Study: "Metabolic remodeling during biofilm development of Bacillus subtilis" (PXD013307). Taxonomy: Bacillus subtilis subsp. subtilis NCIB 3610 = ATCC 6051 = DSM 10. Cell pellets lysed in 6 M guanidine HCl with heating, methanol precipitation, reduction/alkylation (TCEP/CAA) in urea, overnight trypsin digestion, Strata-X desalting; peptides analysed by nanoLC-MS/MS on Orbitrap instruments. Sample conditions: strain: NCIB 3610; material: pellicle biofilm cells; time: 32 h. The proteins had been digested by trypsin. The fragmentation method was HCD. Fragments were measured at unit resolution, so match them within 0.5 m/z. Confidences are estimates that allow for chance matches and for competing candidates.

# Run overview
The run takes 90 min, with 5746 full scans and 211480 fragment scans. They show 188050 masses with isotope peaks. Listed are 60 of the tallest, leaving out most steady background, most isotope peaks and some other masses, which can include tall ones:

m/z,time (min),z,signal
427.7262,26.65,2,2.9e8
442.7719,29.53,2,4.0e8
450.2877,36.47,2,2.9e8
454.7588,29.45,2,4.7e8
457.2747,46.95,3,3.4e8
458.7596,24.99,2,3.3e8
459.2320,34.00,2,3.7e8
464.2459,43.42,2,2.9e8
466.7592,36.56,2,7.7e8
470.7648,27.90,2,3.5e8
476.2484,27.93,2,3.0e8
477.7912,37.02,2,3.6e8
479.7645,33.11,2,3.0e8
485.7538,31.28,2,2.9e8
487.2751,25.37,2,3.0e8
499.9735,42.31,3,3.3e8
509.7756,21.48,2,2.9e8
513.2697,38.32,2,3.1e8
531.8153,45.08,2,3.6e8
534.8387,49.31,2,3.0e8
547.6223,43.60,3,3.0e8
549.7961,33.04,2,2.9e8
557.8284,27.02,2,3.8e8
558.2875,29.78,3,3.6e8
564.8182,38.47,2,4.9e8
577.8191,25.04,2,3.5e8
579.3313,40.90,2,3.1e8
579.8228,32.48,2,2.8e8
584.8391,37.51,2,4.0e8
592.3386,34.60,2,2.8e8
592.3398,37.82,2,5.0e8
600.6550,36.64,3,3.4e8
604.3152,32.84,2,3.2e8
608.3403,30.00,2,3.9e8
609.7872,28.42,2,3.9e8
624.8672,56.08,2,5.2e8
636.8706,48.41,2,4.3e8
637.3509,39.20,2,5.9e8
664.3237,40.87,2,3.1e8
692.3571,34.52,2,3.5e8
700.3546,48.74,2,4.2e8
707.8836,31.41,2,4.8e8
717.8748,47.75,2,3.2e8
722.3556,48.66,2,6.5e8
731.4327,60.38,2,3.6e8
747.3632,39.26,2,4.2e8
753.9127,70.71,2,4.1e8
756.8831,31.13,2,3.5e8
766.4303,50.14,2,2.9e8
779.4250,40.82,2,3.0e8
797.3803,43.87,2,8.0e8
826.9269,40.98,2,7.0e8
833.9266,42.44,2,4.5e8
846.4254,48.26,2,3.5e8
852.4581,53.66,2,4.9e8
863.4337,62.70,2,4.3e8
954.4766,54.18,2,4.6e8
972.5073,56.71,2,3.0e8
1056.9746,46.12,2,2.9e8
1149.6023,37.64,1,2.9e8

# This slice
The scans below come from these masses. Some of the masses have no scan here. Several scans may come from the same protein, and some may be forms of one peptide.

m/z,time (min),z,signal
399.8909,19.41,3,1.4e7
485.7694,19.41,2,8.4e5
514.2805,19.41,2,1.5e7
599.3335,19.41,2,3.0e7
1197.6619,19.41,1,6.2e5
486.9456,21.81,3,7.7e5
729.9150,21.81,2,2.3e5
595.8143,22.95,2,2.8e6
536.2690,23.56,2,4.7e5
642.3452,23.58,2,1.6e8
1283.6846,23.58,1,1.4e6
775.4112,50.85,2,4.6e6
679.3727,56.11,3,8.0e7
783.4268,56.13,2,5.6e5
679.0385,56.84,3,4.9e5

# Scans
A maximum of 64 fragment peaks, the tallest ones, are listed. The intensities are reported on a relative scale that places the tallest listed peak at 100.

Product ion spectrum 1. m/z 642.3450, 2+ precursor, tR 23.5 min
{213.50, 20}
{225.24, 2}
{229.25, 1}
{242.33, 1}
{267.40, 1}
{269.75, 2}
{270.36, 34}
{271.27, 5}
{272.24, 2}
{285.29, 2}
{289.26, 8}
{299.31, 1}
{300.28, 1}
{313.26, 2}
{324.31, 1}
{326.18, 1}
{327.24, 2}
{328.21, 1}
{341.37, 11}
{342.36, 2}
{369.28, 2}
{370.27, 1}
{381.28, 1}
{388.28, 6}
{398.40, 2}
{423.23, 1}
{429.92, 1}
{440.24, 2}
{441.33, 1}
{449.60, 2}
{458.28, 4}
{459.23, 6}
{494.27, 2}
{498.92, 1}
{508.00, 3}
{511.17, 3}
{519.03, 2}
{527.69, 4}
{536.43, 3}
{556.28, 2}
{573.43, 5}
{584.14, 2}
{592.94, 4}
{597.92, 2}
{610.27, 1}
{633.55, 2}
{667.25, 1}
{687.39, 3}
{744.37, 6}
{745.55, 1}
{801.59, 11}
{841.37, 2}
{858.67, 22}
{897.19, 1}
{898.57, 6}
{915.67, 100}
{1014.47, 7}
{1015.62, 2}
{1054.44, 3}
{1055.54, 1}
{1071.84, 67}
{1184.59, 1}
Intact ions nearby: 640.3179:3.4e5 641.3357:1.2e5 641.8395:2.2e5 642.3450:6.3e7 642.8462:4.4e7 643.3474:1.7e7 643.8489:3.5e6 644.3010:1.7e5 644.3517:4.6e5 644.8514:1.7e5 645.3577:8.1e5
Explained peaks: 213.50 -> b(2); 270.36 -> b(3); 289.26 -> y(2); 341.37 -> a(4); 369.28 -> b(4); 388.28 -> y(3); 398.40 -> a(5); 458.28 -> y(10)²⁺; 459.23 -> y(4); 508.00 -> y(11)²⁺; 536.43 -> y(12)²⁺; 573.43 -> y(5); 592.94 -> y(13)²⁺; 633.55 -> p-H2O²⁺; 687.39 -> y(6); 744.37 -> y(7); 745.55 -> y(7) M+1; 801.59 -> y(8); 858.67 -> y(9); 898.57 -> y(10)-NH3; 915.67 -> y(10); 1014.47 -> y(11); 1015.62 -> y(11) M+1; 1071.84 -> y(12)
Proposed peptide: VIGVGGGGNNAVNR, 99%
Protein: Cell division protein FtsZ (ftsZ, P17865)

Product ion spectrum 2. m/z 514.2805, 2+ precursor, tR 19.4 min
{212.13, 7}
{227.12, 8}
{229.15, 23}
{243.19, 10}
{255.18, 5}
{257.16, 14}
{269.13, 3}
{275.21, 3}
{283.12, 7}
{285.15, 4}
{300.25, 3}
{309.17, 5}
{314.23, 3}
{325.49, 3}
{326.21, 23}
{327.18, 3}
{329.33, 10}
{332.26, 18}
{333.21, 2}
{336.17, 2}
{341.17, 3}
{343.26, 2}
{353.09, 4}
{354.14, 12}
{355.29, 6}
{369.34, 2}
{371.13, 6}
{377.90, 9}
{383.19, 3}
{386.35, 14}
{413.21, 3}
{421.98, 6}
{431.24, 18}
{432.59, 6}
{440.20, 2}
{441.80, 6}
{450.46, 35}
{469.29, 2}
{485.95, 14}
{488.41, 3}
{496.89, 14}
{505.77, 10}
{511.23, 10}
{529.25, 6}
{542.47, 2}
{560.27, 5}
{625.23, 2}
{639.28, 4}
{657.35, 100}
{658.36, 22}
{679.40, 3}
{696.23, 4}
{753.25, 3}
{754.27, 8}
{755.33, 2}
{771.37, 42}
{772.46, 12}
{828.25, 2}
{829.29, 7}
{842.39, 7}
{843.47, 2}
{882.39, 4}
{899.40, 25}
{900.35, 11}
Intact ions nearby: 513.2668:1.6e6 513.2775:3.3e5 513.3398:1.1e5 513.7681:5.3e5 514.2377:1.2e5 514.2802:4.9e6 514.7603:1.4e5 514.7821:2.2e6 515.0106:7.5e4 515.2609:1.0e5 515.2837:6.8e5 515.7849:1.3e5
Explained peaks: 229.15 -> a(4); 257.16 -> b(4) or y(2)-H2O; 275.21 -> y(2); 314.23 -> y(3)-H2O; 329.33 -> y(6)²⁺; 332.26 -> y(3); 353.09 -> b(5)-H2O; 354.14 -> b(5)-NH3; 371.13 -> b(5); 386.35 -> y(7)²⁺; 431.24 -> y(4); 440.20 -> a(6); 450.46 -> y(9)²⁺; 485.95 -> y(10)²⁺; 560.27 -> y(5); 639.28 -> y(6)-H2O; 657.35 -> y(6); 658.36 -> y(6) M+1; 696.23 -> b(8); 753.25 -> b(9); 754.27 -> y(7)-NH3; 755.33 -> y(7)-NH3 M+1; 771.37 -> y(7); 772.46 -> y(7) M+1; 842.39 -> y(8); 843.47 -> y(8) M+1; 882.39 -> y(9)-NH3; 899.40 -> y(9); 900.35 -> y(9) M+1
Proposed peptide: GAGANPEVGKK, 99%
Protein: Cell division protein FtsZ (ftsZ, P17865)

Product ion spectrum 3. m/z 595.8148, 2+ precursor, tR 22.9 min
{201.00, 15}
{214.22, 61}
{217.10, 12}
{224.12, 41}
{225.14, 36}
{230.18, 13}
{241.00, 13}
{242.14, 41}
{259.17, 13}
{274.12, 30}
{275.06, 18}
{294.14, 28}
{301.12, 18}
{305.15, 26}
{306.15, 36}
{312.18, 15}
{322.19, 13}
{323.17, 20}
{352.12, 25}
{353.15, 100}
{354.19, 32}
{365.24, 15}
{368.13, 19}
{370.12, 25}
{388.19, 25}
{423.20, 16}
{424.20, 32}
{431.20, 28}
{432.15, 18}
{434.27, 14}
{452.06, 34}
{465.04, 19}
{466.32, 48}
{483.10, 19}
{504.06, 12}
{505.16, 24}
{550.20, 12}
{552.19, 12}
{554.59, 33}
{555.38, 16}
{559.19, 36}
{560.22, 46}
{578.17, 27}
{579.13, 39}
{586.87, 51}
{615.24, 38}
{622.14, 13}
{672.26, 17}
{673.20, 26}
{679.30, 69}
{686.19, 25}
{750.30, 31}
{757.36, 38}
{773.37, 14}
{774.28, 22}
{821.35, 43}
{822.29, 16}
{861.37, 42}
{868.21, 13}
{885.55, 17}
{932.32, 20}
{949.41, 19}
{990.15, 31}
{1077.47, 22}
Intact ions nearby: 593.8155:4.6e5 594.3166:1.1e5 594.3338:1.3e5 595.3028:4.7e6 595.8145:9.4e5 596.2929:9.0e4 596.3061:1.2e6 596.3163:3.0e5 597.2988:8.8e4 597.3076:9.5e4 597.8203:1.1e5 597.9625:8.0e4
Explained peaks: 214.22 -> a(2); 224.12 -> b(2)-H2O; 242.14 -> b(2); 294.14 -> y(2); 352.12 -> b(3)-H2O; 353.15 -> b(3)-NH3; 354.19 -> b(3)-NH3 M+1; 365.24 -> y(3); 370.12 -> b(3); 423.20 -> b(4)-H2O; 424.20 -> b(4)-NH3; 452.06 -> y(4); 552.19 -> b(6)-NH3; 586.87 -> p-H2O²⁺; 622.14 -> y(6); 679.30 -> y(7); 750.30 -> y(8); 821.35 -> y(9); 822.29 -> y(9) M+1; 949.41 -> y(10)
Proposed peptide: QLQAAGGISAM(+15.99)K, 99%
Protein: Cell division protein FtsZ (ftsZ, P17865)

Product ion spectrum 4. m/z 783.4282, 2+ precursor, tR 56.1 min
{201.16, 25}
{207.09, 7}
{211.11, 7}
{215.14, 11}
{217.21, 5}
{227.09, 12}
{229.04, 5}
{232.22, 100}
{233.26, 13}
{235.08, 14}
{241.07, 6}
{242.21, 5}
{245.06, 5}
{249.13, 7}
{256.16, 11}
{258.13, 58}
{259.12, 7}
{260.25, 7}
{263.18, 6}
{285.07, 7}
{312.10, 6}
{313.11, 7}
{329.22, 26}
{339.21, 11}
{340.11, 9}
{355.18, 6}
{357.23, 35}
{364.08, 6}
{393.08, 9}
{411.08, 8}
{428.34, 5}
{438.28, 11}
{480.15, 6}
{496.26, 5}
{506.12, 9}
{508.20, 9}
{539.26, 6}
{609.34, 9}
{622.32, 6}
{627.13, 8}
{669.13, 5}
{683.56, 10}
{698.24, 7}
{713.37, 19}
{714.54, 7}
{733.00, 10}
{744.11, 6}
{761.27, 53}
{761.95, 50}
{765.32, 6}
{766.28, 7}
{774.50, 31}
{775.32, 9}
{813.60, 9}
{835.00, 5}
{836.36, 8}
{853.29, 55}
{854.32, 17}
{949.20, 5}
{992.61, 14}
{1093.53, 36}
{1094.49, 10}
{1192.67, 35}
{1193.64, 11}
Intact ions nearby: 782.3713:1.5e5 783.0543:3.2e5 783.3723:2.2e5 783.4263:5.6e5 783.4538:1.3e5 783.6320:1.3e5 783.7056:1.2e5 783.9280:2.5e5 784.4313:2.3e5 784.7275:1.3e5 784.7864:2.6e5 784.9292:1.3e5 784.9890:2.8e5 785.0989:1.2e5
Explained peaks: 201.16 -> b(2); 215.14 -> y(2)-NH3; 232.22 -> y(2); 258.13 -> b(3); 329.22 -> a(4); 339.21 -> b(4)-H2O; 357.23 -> b(4); 428.34 -> a(5); 438.28 -> b(5)-H2O; 508.20 -> y(4); 539.26 -> b(6)-H2O; 609.34 -> y(5); 683.56 -> y(12)²⁺; 713.37 -> b(7); 714.54 -> b(7) M+1; 733.00 -> y(13)²⁺; 774.50 -> p-H2O²⁺; 836.36 -> y(7)-NH3; 853.29 -> y(7); 854.32 -> y(7) M+1; 992.61 -> y(8)-NH3; 1093.53 -> y(9)-NH3; 1094.49 -> y(9)-NH3 M+1
Proposed peptide: TVGVVTRPFTFEGR, 99%
Protein: Cell division protein FtsZ (ftsZ, P17865)

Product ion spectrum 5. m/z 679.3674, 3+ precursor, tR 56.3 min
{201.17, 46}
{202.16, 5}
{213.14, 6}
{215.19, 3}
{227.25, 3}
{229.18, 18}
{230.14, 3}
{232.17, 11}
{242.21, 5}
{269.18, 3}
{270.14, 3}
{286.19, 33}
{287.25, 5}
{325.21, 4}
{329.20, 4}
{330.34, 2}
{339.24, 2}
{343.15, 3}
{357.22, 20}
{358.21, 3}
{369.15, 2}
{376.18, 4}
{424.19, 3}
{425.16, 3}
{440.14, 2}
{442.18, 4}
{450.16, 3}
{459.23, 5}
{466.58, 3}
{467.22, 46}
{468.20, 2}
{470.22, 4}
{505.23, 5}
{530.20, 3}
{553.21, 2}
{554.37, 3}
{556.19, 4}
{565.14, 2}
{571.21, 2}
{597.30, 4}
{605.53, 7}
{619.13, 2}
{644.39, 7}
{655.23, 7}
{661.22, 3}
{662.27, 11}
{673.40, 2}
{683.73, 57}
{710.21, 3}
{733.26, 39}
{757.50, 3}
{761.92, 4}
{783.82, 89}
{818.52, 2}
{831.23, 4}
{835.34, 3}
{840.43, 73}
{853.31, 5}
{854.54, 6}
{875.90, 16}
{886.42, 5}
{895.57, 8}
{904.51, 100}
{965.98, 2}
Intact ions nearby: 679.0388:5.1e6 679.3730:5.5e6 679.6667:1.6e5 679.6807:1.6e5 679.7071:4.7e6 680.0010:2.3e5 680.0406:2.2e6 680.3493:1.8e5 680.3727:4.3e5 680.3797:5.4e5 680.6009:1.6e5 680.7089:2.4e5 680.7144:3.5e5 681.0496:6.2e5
Explained peaks: nothing assigned
Proposed peptide: no reliable match

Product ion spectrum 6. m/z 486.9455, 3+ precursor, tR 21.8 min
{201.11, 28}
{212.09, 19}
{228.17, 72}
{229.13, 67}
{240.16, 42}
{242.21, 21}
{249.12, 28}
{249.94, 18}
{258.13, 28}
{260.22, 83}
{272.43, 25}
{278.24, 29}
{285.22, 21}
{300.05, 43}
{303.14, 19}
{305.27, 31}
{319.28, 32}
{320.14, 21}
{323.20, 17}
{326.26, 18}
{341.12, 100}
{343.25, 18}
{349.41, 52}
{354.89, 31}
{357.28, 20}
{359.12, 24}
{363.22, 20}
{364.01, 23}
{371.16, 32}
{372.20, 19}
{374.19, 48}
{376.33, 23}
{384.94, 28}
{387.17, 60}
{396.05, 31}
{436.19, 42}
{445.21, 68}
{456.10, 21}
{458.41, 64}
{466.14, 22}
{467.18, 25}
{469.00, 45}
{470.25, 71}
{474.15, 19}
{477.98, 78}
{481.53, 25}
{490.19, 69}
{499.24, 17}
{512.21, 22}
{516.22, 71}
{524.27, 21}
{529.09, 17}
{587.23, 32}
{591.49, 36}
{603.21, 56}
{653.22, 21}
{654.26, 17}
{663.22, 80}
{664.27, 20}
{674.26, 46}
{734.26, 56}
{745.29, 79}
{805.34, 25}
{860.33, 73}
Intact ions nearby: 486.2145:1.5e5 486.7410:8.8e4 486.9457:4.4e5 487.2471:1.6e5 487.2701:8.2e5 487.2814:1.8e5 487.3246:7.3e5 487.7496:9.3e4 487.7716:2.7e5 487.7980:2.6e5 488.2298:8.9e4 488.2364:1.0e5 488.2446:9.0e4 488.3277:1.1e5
Explained peaks: 278.24 -> y(2); 285.22 -> b(2); 363.22 -> b(6)²⁺; 371.16 -> b(11)³⁺; 436.19 -> y(4); 456.10 -> b(9)²⁺; 467.18 -> y(10)²⁺; 512.21 -> b(10)²⁺; 524.27 -> y(11)²⁺; 591.49 -> b(12)²⁺; 663.22 -> y(7); 664.27 -> y(7) M+1; 734.26 -> y(8); 805.34 -> y(9)
Proposed peptide: KRQLQAAGGISAMK, 99%
Protein: Cell division protein FtsZ (ftsZ, P17865)

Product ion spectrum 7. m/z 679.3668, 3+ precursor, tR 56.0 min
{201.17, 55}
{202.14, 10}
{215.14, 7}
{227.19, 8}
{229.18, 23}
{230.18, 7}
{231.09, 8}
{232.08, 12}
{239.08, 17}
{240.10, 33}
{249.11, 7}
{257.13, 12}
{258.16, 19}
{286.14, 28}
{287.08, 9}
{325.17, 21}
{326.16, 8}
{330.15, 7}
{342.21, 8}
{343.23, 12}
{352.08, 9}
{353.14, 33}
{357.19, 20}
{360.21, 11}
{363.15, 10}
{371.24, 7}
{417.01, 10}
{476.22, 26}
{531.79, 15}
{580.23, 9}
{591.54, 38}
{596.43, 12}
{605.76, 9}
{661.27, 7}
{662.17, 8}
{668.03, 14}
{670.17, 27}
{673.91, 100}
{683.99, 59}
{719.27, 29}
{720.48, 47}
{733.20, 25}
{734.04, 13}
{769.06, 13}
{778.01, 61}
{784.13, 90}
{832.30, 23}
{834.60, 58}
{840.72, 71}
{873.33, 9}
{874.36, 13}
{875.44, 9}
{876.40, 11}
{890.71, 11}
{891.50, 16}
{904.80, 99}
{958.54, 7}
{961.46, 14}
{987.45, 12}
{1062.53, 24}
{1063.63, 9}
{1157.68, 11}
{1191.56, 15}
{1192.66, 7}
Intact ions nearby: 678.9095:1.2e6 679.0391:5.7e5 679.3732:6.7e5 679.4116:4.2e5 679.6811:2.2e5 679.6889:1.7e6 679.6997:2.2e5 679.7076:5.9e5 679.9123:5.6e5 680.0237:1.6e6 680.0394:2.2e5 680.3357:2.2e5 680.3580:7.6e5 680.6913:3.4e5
Explained peaks: nothing assigned
Proposed peptide: no confident match

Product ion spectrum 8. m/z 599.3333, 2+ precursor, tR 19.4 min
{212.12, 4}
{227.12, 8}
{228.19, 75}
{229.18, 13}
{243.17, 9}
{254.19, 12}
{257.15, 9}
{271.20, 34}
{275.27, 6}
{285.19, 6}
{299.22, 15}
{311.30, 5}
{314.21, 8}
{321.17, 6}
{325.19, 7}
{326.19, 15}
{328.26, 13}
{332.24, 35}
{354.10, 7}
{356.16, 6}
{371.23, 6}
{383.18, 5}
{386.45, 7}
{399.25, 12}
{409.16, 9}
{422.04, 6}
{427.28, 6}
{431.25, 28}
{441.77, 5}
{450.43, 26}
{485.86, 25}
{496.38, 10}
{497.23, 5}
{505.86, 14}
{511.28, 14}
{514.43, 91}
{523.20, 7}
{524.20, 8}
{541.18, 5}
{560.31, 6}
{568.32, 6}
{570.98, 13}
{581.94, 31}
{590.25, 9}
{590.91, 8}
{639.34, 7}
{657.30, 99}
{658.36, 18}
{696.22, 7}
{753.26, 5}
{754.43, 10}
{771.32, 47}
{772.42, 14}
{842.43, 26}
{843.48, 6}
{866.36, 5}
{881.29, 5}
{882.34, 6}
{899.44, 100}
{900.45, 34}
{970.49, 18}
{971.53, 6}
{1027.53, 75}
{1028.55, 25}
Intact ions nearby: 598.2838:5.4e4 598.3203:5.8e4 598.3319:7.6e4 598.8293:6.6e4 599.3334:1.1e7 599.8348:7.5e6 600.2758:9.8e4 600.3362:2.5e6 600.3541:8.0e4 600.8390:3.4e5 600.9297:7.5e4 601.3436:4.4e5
Against scan 2, this peptide measures about 170.11 Da heavier. The two peak together, so the shorter may have broken off the longer in the ion source. Recurring here: scan 2's y(4), y(5), y(6), y(7), y(8), y(9), y(9)²⁺ and y(10)²⁺. Moved by the same mass: that scan's b(5) to 541.18 (b(7) here), b(8) to 866.36 (b(10) here).
Explained peaks: 228.19 -> b(3); 257.15 -> y(2)-H2O; 275.27 -> y(2); 299.22 -> b(4); 314.21 -> y(3)-H2O; 328.26 -> a(5); 332.24 -> y(3); 356.16 -> b(5); 409.16 -> b(6)-H2O; 427.28 -> b(6); 431.25 -> y(4); 450.43 -> y(9)²⁺; 485.86 -> y(10)²⁺; 514.43 -> y(11)²⁺; 523.20 -> b(7)-H2O; 524.20 -> b(7)-NH3; 541.18 -> b(7); 560.31 -> y(5); 570.98 -> y(12)²⁺; 590.25 -> p-H2O²⁺; 639.34 -> y(6)-H2O; 657.30 -> y(6); 658.36 -> y(6) M+1; 754.43 -> y(7)-NH3; 771.32 -> y(7); 772.42 -> y(7) M+1; 842.43 -> y(8); 843.48 -> y(8) M+1; 866.36 -> b(10); 882.34 -> y(9)-NH3; 899.44 -> y(9); 900.45 -> y(9) M+1; 970.49 -> y(10); 971.53 -> y(10) M+1; 1027.53 -> y(11); 1028.55 -> y(11) M+1
Proposed peptide: GLGAGANPEVGKK, 99%
Protein: Cell division protein FtsZ (ftsZ, P17865)

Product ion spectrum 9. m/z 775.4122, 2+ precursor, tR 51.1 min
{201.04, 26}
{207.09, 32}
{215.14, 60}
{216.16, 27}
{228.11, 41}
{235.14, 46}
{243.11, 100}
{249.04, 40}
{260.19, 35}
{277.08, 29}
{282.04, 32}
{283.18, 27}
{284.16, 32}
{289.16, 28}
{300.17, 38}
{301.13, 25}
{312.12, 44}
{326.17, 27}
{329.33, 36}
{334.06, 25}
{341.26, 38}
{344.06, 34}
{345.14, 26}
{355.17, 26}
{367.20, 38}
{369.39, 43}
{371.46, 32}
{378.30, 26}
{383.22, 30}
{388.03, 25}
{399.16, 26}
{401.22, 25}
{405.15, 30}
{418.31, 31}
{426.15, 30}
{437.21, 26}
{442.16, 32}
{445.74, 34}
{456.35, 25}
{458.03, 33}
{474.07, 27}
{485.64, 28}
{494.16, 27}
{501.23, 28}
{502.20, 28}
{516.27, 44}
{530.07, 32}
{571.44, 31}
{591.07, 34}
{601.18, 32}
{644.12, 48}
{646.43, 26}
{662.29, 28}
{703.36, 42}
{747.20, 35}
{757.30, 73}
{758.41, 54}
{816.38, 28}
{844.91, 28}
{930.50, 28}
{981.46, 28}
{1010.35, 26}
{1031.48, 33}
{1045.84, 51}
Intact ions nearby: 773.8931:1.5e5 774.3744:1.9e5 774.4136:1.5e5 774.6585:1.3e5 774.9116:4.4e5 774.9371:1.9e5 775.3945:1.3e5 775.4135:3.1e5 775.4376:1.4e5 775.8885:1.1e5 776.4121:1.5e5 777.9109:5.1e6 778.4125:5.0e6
Explained peaks: 215.14 -> a(2); 243.11 -> b(2); 260.19 -> y(2); 401.22 -> y(4)-NH3; 418.31 -> y(4); 501.23 -> b(4)-H2O; 516.27 -> y(10)²⁺; 703.36 -> y(7); 816.38 -> y(8); 930.50 -> y(9); 1031.48 -> y(10)
Proposed peptide: LEFETNIDGLASIK, 99%
Protein: Cell division protein FtsZ (ftsZ, P17865)

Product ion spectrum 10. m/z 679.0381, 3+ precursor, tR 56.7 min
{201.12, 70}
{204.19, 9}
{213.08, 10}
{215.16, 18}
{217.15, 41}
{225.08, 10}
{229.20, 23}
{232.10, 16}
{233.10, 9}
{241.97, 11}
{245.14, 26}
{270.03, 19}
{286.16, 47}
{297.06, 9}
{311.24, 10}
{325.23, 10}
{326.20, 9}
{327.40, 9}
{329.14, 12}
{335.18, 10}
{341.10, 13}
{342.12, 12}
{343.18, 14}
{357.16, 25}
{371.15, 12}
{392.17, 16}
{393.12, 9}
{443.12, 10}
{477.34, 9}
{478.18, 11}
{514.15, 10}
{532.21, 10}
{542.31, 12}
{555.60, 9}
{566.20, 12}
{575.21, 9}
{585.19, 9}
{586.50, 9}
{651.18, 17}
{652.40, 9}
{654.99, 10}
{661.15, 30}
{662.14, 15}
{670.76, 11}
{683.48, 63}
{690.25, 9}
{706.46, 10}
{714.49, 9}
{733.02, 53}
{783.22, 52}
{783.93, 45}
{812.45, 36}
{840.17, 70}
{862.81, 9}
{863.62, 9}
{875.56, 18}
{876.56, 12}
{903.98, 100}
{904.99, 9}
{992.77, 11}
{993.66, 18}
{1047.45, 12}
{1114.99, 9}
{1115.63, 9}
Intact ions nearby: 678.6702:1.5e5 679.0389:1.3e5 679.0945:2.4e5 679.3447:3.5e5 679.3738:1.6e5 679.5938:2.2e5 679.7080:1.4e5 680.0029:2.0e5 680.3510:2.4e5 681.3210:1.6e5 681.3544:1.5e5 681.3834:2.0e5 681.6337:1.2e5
Relative to scan 4, this peptide measures about 469.25 Da heavier. Shared peaks include that scan's y(2), y(12)²⁺ and y(13)²⁺.
Explained peaks: 201.12 -> a(2); 215.16 -> y(2)-NH3; 229.20 -> b(2); 232.10 -> y(2); 286.16 -> b(3); 343.18 -> y(3)-H2O; 357.16 -> b(4); 371.15 -> y(9)³⁺; 514.15 -> b(11)²⁺; 654.99 -> y(11)²⁺; 683.48 -> y(12)²⁺; 733.02 -> y(13)²⁺; 783.22 -> y(14)²⁺; 840.17 -> y(15)²⁺; 875.56 -> y(16)²⁺; 903.98 -> y(17)²⁺
Proposed peptide: DLGALTVGVVTRPFTFEGR, 99%
Protein: Cell division protein FtsZ (ftsZ, P17865)

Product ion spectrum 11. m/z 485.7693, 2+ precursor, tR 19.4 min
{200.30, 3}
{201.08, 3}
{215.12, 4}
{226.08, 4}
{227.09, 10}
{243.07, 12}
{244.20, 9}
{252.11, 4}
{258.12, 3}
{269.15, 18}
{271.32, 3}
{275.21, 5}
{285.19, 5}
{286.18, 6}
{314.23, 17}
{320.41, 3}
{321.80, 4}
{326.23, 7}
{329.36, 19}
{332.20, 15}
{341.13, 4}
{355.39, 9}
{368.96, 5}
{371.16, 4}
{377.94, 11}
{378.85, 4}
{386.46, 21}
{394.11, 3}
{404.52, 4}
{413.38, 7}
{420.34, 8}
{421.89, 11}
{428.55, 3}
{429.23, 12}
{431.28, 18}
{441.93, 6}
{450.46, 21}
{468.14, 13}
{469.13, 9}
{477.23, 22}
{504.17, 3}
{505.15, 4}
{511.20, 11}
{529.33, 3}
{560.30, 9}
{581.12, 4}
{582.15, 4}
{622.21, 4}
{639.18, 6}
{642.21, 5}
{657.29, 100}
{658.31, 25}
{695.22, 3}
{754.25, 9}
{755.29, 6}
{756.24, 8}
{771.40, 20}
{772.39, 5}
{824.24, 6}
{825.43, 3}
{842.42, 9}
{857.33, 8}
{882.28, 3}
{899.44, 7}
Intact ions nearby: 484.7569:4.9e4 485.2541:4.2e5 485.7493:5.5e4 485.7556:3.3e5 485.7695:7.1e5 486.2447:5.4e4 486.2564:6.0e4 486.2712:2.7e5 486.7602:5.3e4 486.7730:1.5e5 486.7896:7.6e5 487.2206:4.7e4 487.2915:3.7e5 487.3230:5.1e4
Relative to scan 2, the neutral mass is about 57.02 Da lighter. The two peak together, so the shorter may have broken off the longer in the ion source. Recurring here: scan 2's y(5), y(6), y(6)²⁺, y(7), y(7)²⁺, y(8), y(9) and y(9)²⁺.
Explained peaks: 258.12 -> y(2)-NH3; 275.21 -> y(2); 286.18 -> a(4); 314.23 -> y(3)-H2O or b(4); 329.36 -> y(6)²⁺; 332.20 -> y(3); 386.46 -> y(7)²⁺; 394.11 -> b(5)-NH3; 421.89 -> y(8)²⁺; 431.28 -> y(4); 450.46 -> y(9)²⁺; 560.30 -> y(5); 622.21 -> b(7)-NH3; 657.29 -> y(6); 658.31 -> y(6) M+1; 771.40 -> y(7); 772.39 -> y(7) M+1; 842.42 -> y(8); 899.44 -> y(9)
Proposed peptide: AGANPEVGKK, 99%
Protein: Cell division protein FtsZ (ftsZ, P17865)

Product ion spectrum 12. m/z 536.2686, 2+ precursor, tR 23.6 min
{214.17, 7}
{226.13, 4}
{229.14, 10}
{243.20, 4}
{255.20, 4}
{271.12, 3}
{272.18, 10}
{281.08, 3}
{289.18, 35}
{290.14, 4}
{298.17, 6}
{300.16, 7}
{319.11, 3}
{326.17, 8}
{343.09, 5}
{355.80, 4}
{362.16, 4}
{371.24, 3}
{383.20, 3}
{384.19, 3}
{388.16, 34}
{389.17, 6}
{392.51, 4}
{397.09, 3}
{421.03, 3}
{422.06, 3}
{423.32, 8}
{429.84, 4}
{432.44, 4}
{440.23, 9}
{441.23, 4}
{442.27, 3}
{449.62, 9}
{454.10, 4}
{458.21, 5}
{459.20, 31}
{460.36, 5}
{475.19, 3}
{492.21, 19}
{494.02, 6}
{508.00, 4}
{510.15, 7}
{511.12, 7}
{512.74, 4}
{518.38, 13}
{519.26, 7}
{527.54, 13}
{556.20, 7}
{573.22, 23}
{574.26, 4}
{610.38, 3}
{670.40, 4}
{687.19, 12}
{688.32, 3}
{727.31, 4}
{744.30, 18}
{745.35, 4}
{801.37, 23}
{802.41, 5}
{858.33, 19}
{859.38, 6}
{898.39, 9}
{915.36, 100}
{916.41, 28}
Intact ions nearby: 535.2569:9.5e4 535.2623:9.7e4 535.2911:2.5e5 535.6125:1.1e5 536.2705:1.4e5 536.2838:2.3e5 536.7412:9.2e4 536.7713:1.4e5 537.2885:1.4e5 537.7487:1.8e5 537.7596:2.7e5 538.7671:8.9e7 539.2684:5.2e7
Against scan 1, this peptide measures about 212.15 Da lighter. Recurring here: that scan's y(3), y(4), y(5), y(6), y(7), y(8), y(9) and y(10).
Explained peaks: 214.17 -> b(3); 289.18 -> y(2); 300.16 -> a(5); 388.16 -> y(3); 389.17 -> y(3) M+1; 459.20 -> y(4); 460.36 -> y(4) M+1; 556.20 -> y(5)-NH3; 573.22 -> y(5); 574.26 -> y(5) M+1; 687.19 -> y(6); 688.32 -> y(6) M+1; 727.31 -> y(7)-NH3; 744.30 -> y(7); 745.35 -> y(7) M+1; 801.37 -> y(8); 802.41 -> y(8) M+1; 858.33 -> y(9); 859.38 -> y(9) M+1; 898.39 -> y(10)-NH3; 915.36 -> y(10); 916.41 -> y(10) M+1
Proposed peptide: GVGGGGNNAVNR, 99%
Protein: Cell division protein FtsZ (ftsZ, P17865)

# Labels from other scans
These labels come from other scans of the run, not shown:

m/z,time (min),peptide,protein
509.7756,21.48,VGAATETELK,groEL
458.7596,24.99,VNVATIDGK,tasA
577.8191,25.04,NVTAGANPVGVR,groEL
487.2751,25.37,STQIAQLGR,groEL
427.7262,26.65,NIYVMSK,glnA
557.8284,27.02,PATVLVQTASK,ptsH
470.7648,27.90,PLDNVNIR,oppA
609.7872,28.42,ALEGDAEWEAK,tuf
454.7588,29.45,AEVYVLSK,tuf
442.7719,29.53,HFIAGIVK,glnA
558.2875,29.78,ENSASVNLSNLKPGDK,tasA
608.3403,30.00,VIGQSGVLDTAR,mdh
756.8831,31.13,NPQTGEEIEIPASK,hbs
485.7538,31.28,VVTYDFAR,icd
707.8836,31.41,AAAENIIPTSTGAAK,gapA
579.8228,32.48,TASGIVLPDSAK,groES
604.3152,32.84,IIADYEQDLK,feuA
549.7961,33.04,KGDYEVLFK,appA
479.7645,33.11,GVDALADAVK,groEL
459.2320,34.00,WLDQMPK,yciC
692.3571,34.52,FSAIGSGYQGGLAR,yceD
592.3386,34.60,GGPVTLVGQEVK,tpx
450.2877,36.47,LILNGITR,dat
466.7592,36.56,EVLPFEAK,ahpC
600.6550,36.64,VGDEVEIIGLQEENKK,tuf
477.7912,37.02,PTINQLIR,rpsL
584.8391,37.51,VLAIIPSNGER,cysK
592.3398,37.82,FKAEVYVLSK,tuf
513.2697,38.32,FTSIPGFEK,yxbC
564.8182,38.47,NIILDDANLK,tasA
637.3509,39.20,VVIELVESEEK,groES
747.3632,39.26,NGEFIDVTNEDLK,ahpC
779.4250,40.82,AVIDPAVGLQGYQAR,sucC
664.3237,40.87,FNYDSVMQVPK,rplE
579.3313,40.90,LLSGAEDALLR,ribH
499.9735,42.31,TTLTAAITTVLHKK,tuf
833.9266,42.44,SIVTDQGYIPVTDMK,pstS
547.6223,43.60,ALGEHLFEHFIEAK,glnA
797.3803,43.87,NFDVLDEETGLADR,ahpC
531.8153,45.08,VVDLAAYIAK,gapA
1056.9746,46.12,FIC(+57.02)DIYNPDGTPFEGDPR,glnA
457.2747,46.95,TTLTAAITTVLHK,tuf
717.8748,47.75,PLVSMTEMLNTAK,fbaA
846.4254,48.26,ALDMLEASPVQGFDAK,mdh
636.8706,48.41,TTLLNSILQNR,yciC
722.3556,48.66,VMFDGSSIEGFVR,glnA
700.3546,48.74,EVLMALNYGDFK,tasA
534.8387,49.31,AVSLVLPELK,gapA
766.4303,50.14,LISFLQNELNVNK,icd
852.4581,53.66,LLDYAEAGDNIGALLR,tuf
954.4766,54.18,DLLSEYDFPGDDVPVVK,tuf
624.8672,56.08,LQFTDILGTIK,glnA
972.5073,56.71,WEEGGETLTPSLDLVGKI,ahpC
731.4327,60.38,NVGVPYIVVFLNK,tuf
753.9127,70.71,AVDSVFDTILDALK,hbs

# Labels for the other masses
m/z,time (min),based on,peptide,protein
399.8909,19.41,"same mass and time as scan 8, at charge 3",GLGAGANPEVGKK,ftsZ
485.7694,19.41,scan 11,AGANPEVGKK,ftsZ
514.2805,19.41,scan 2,GAGANPEVGKK,ftsZ
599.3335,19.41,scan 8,GLGAGANPEVGKK,ftsZ
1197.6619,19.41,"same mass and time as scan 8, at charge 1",GLGAGANPEVGKK,ftsZ
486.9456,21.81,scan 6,KRQLQAAGGISAMK,ftsZ
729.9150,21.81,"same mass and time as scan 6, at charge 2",KRQLQAAGGISAMK,ftsZ
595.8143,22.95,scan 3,QLQAAGGISAM(+15.99)K,ftsZ
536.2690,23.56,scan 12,GVGGGGNNAVNR,ftsZ
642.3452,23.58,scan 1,VIGVGGGGNNAVNR,ftsZ
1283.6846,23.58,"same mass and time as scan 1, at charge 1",VIGVGGGGNNAVNR,ftsZ
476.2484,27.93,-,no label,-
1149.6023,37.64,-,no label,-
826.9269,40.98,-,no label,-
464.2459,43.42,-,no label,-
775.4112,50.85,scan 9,LEFETNIDGLASIK,ftsZ
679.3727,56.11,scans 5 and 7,no label,-
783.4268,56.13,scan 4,TVGVVTRPFTFEGR,ftsZ
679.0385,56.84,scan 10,DLGALTVGVVTRPFTFEGR,ftsZ
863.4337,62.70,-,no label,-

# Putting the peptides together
- Scans 1, 2, 3, 4, 6, 8, 9, 10, 11 and 12: 10 peptides of Cell division protein FtsZ (ftsZ, P17865). These scans cover residues 2-29, 68-80 and 123-155 of its 382 residues.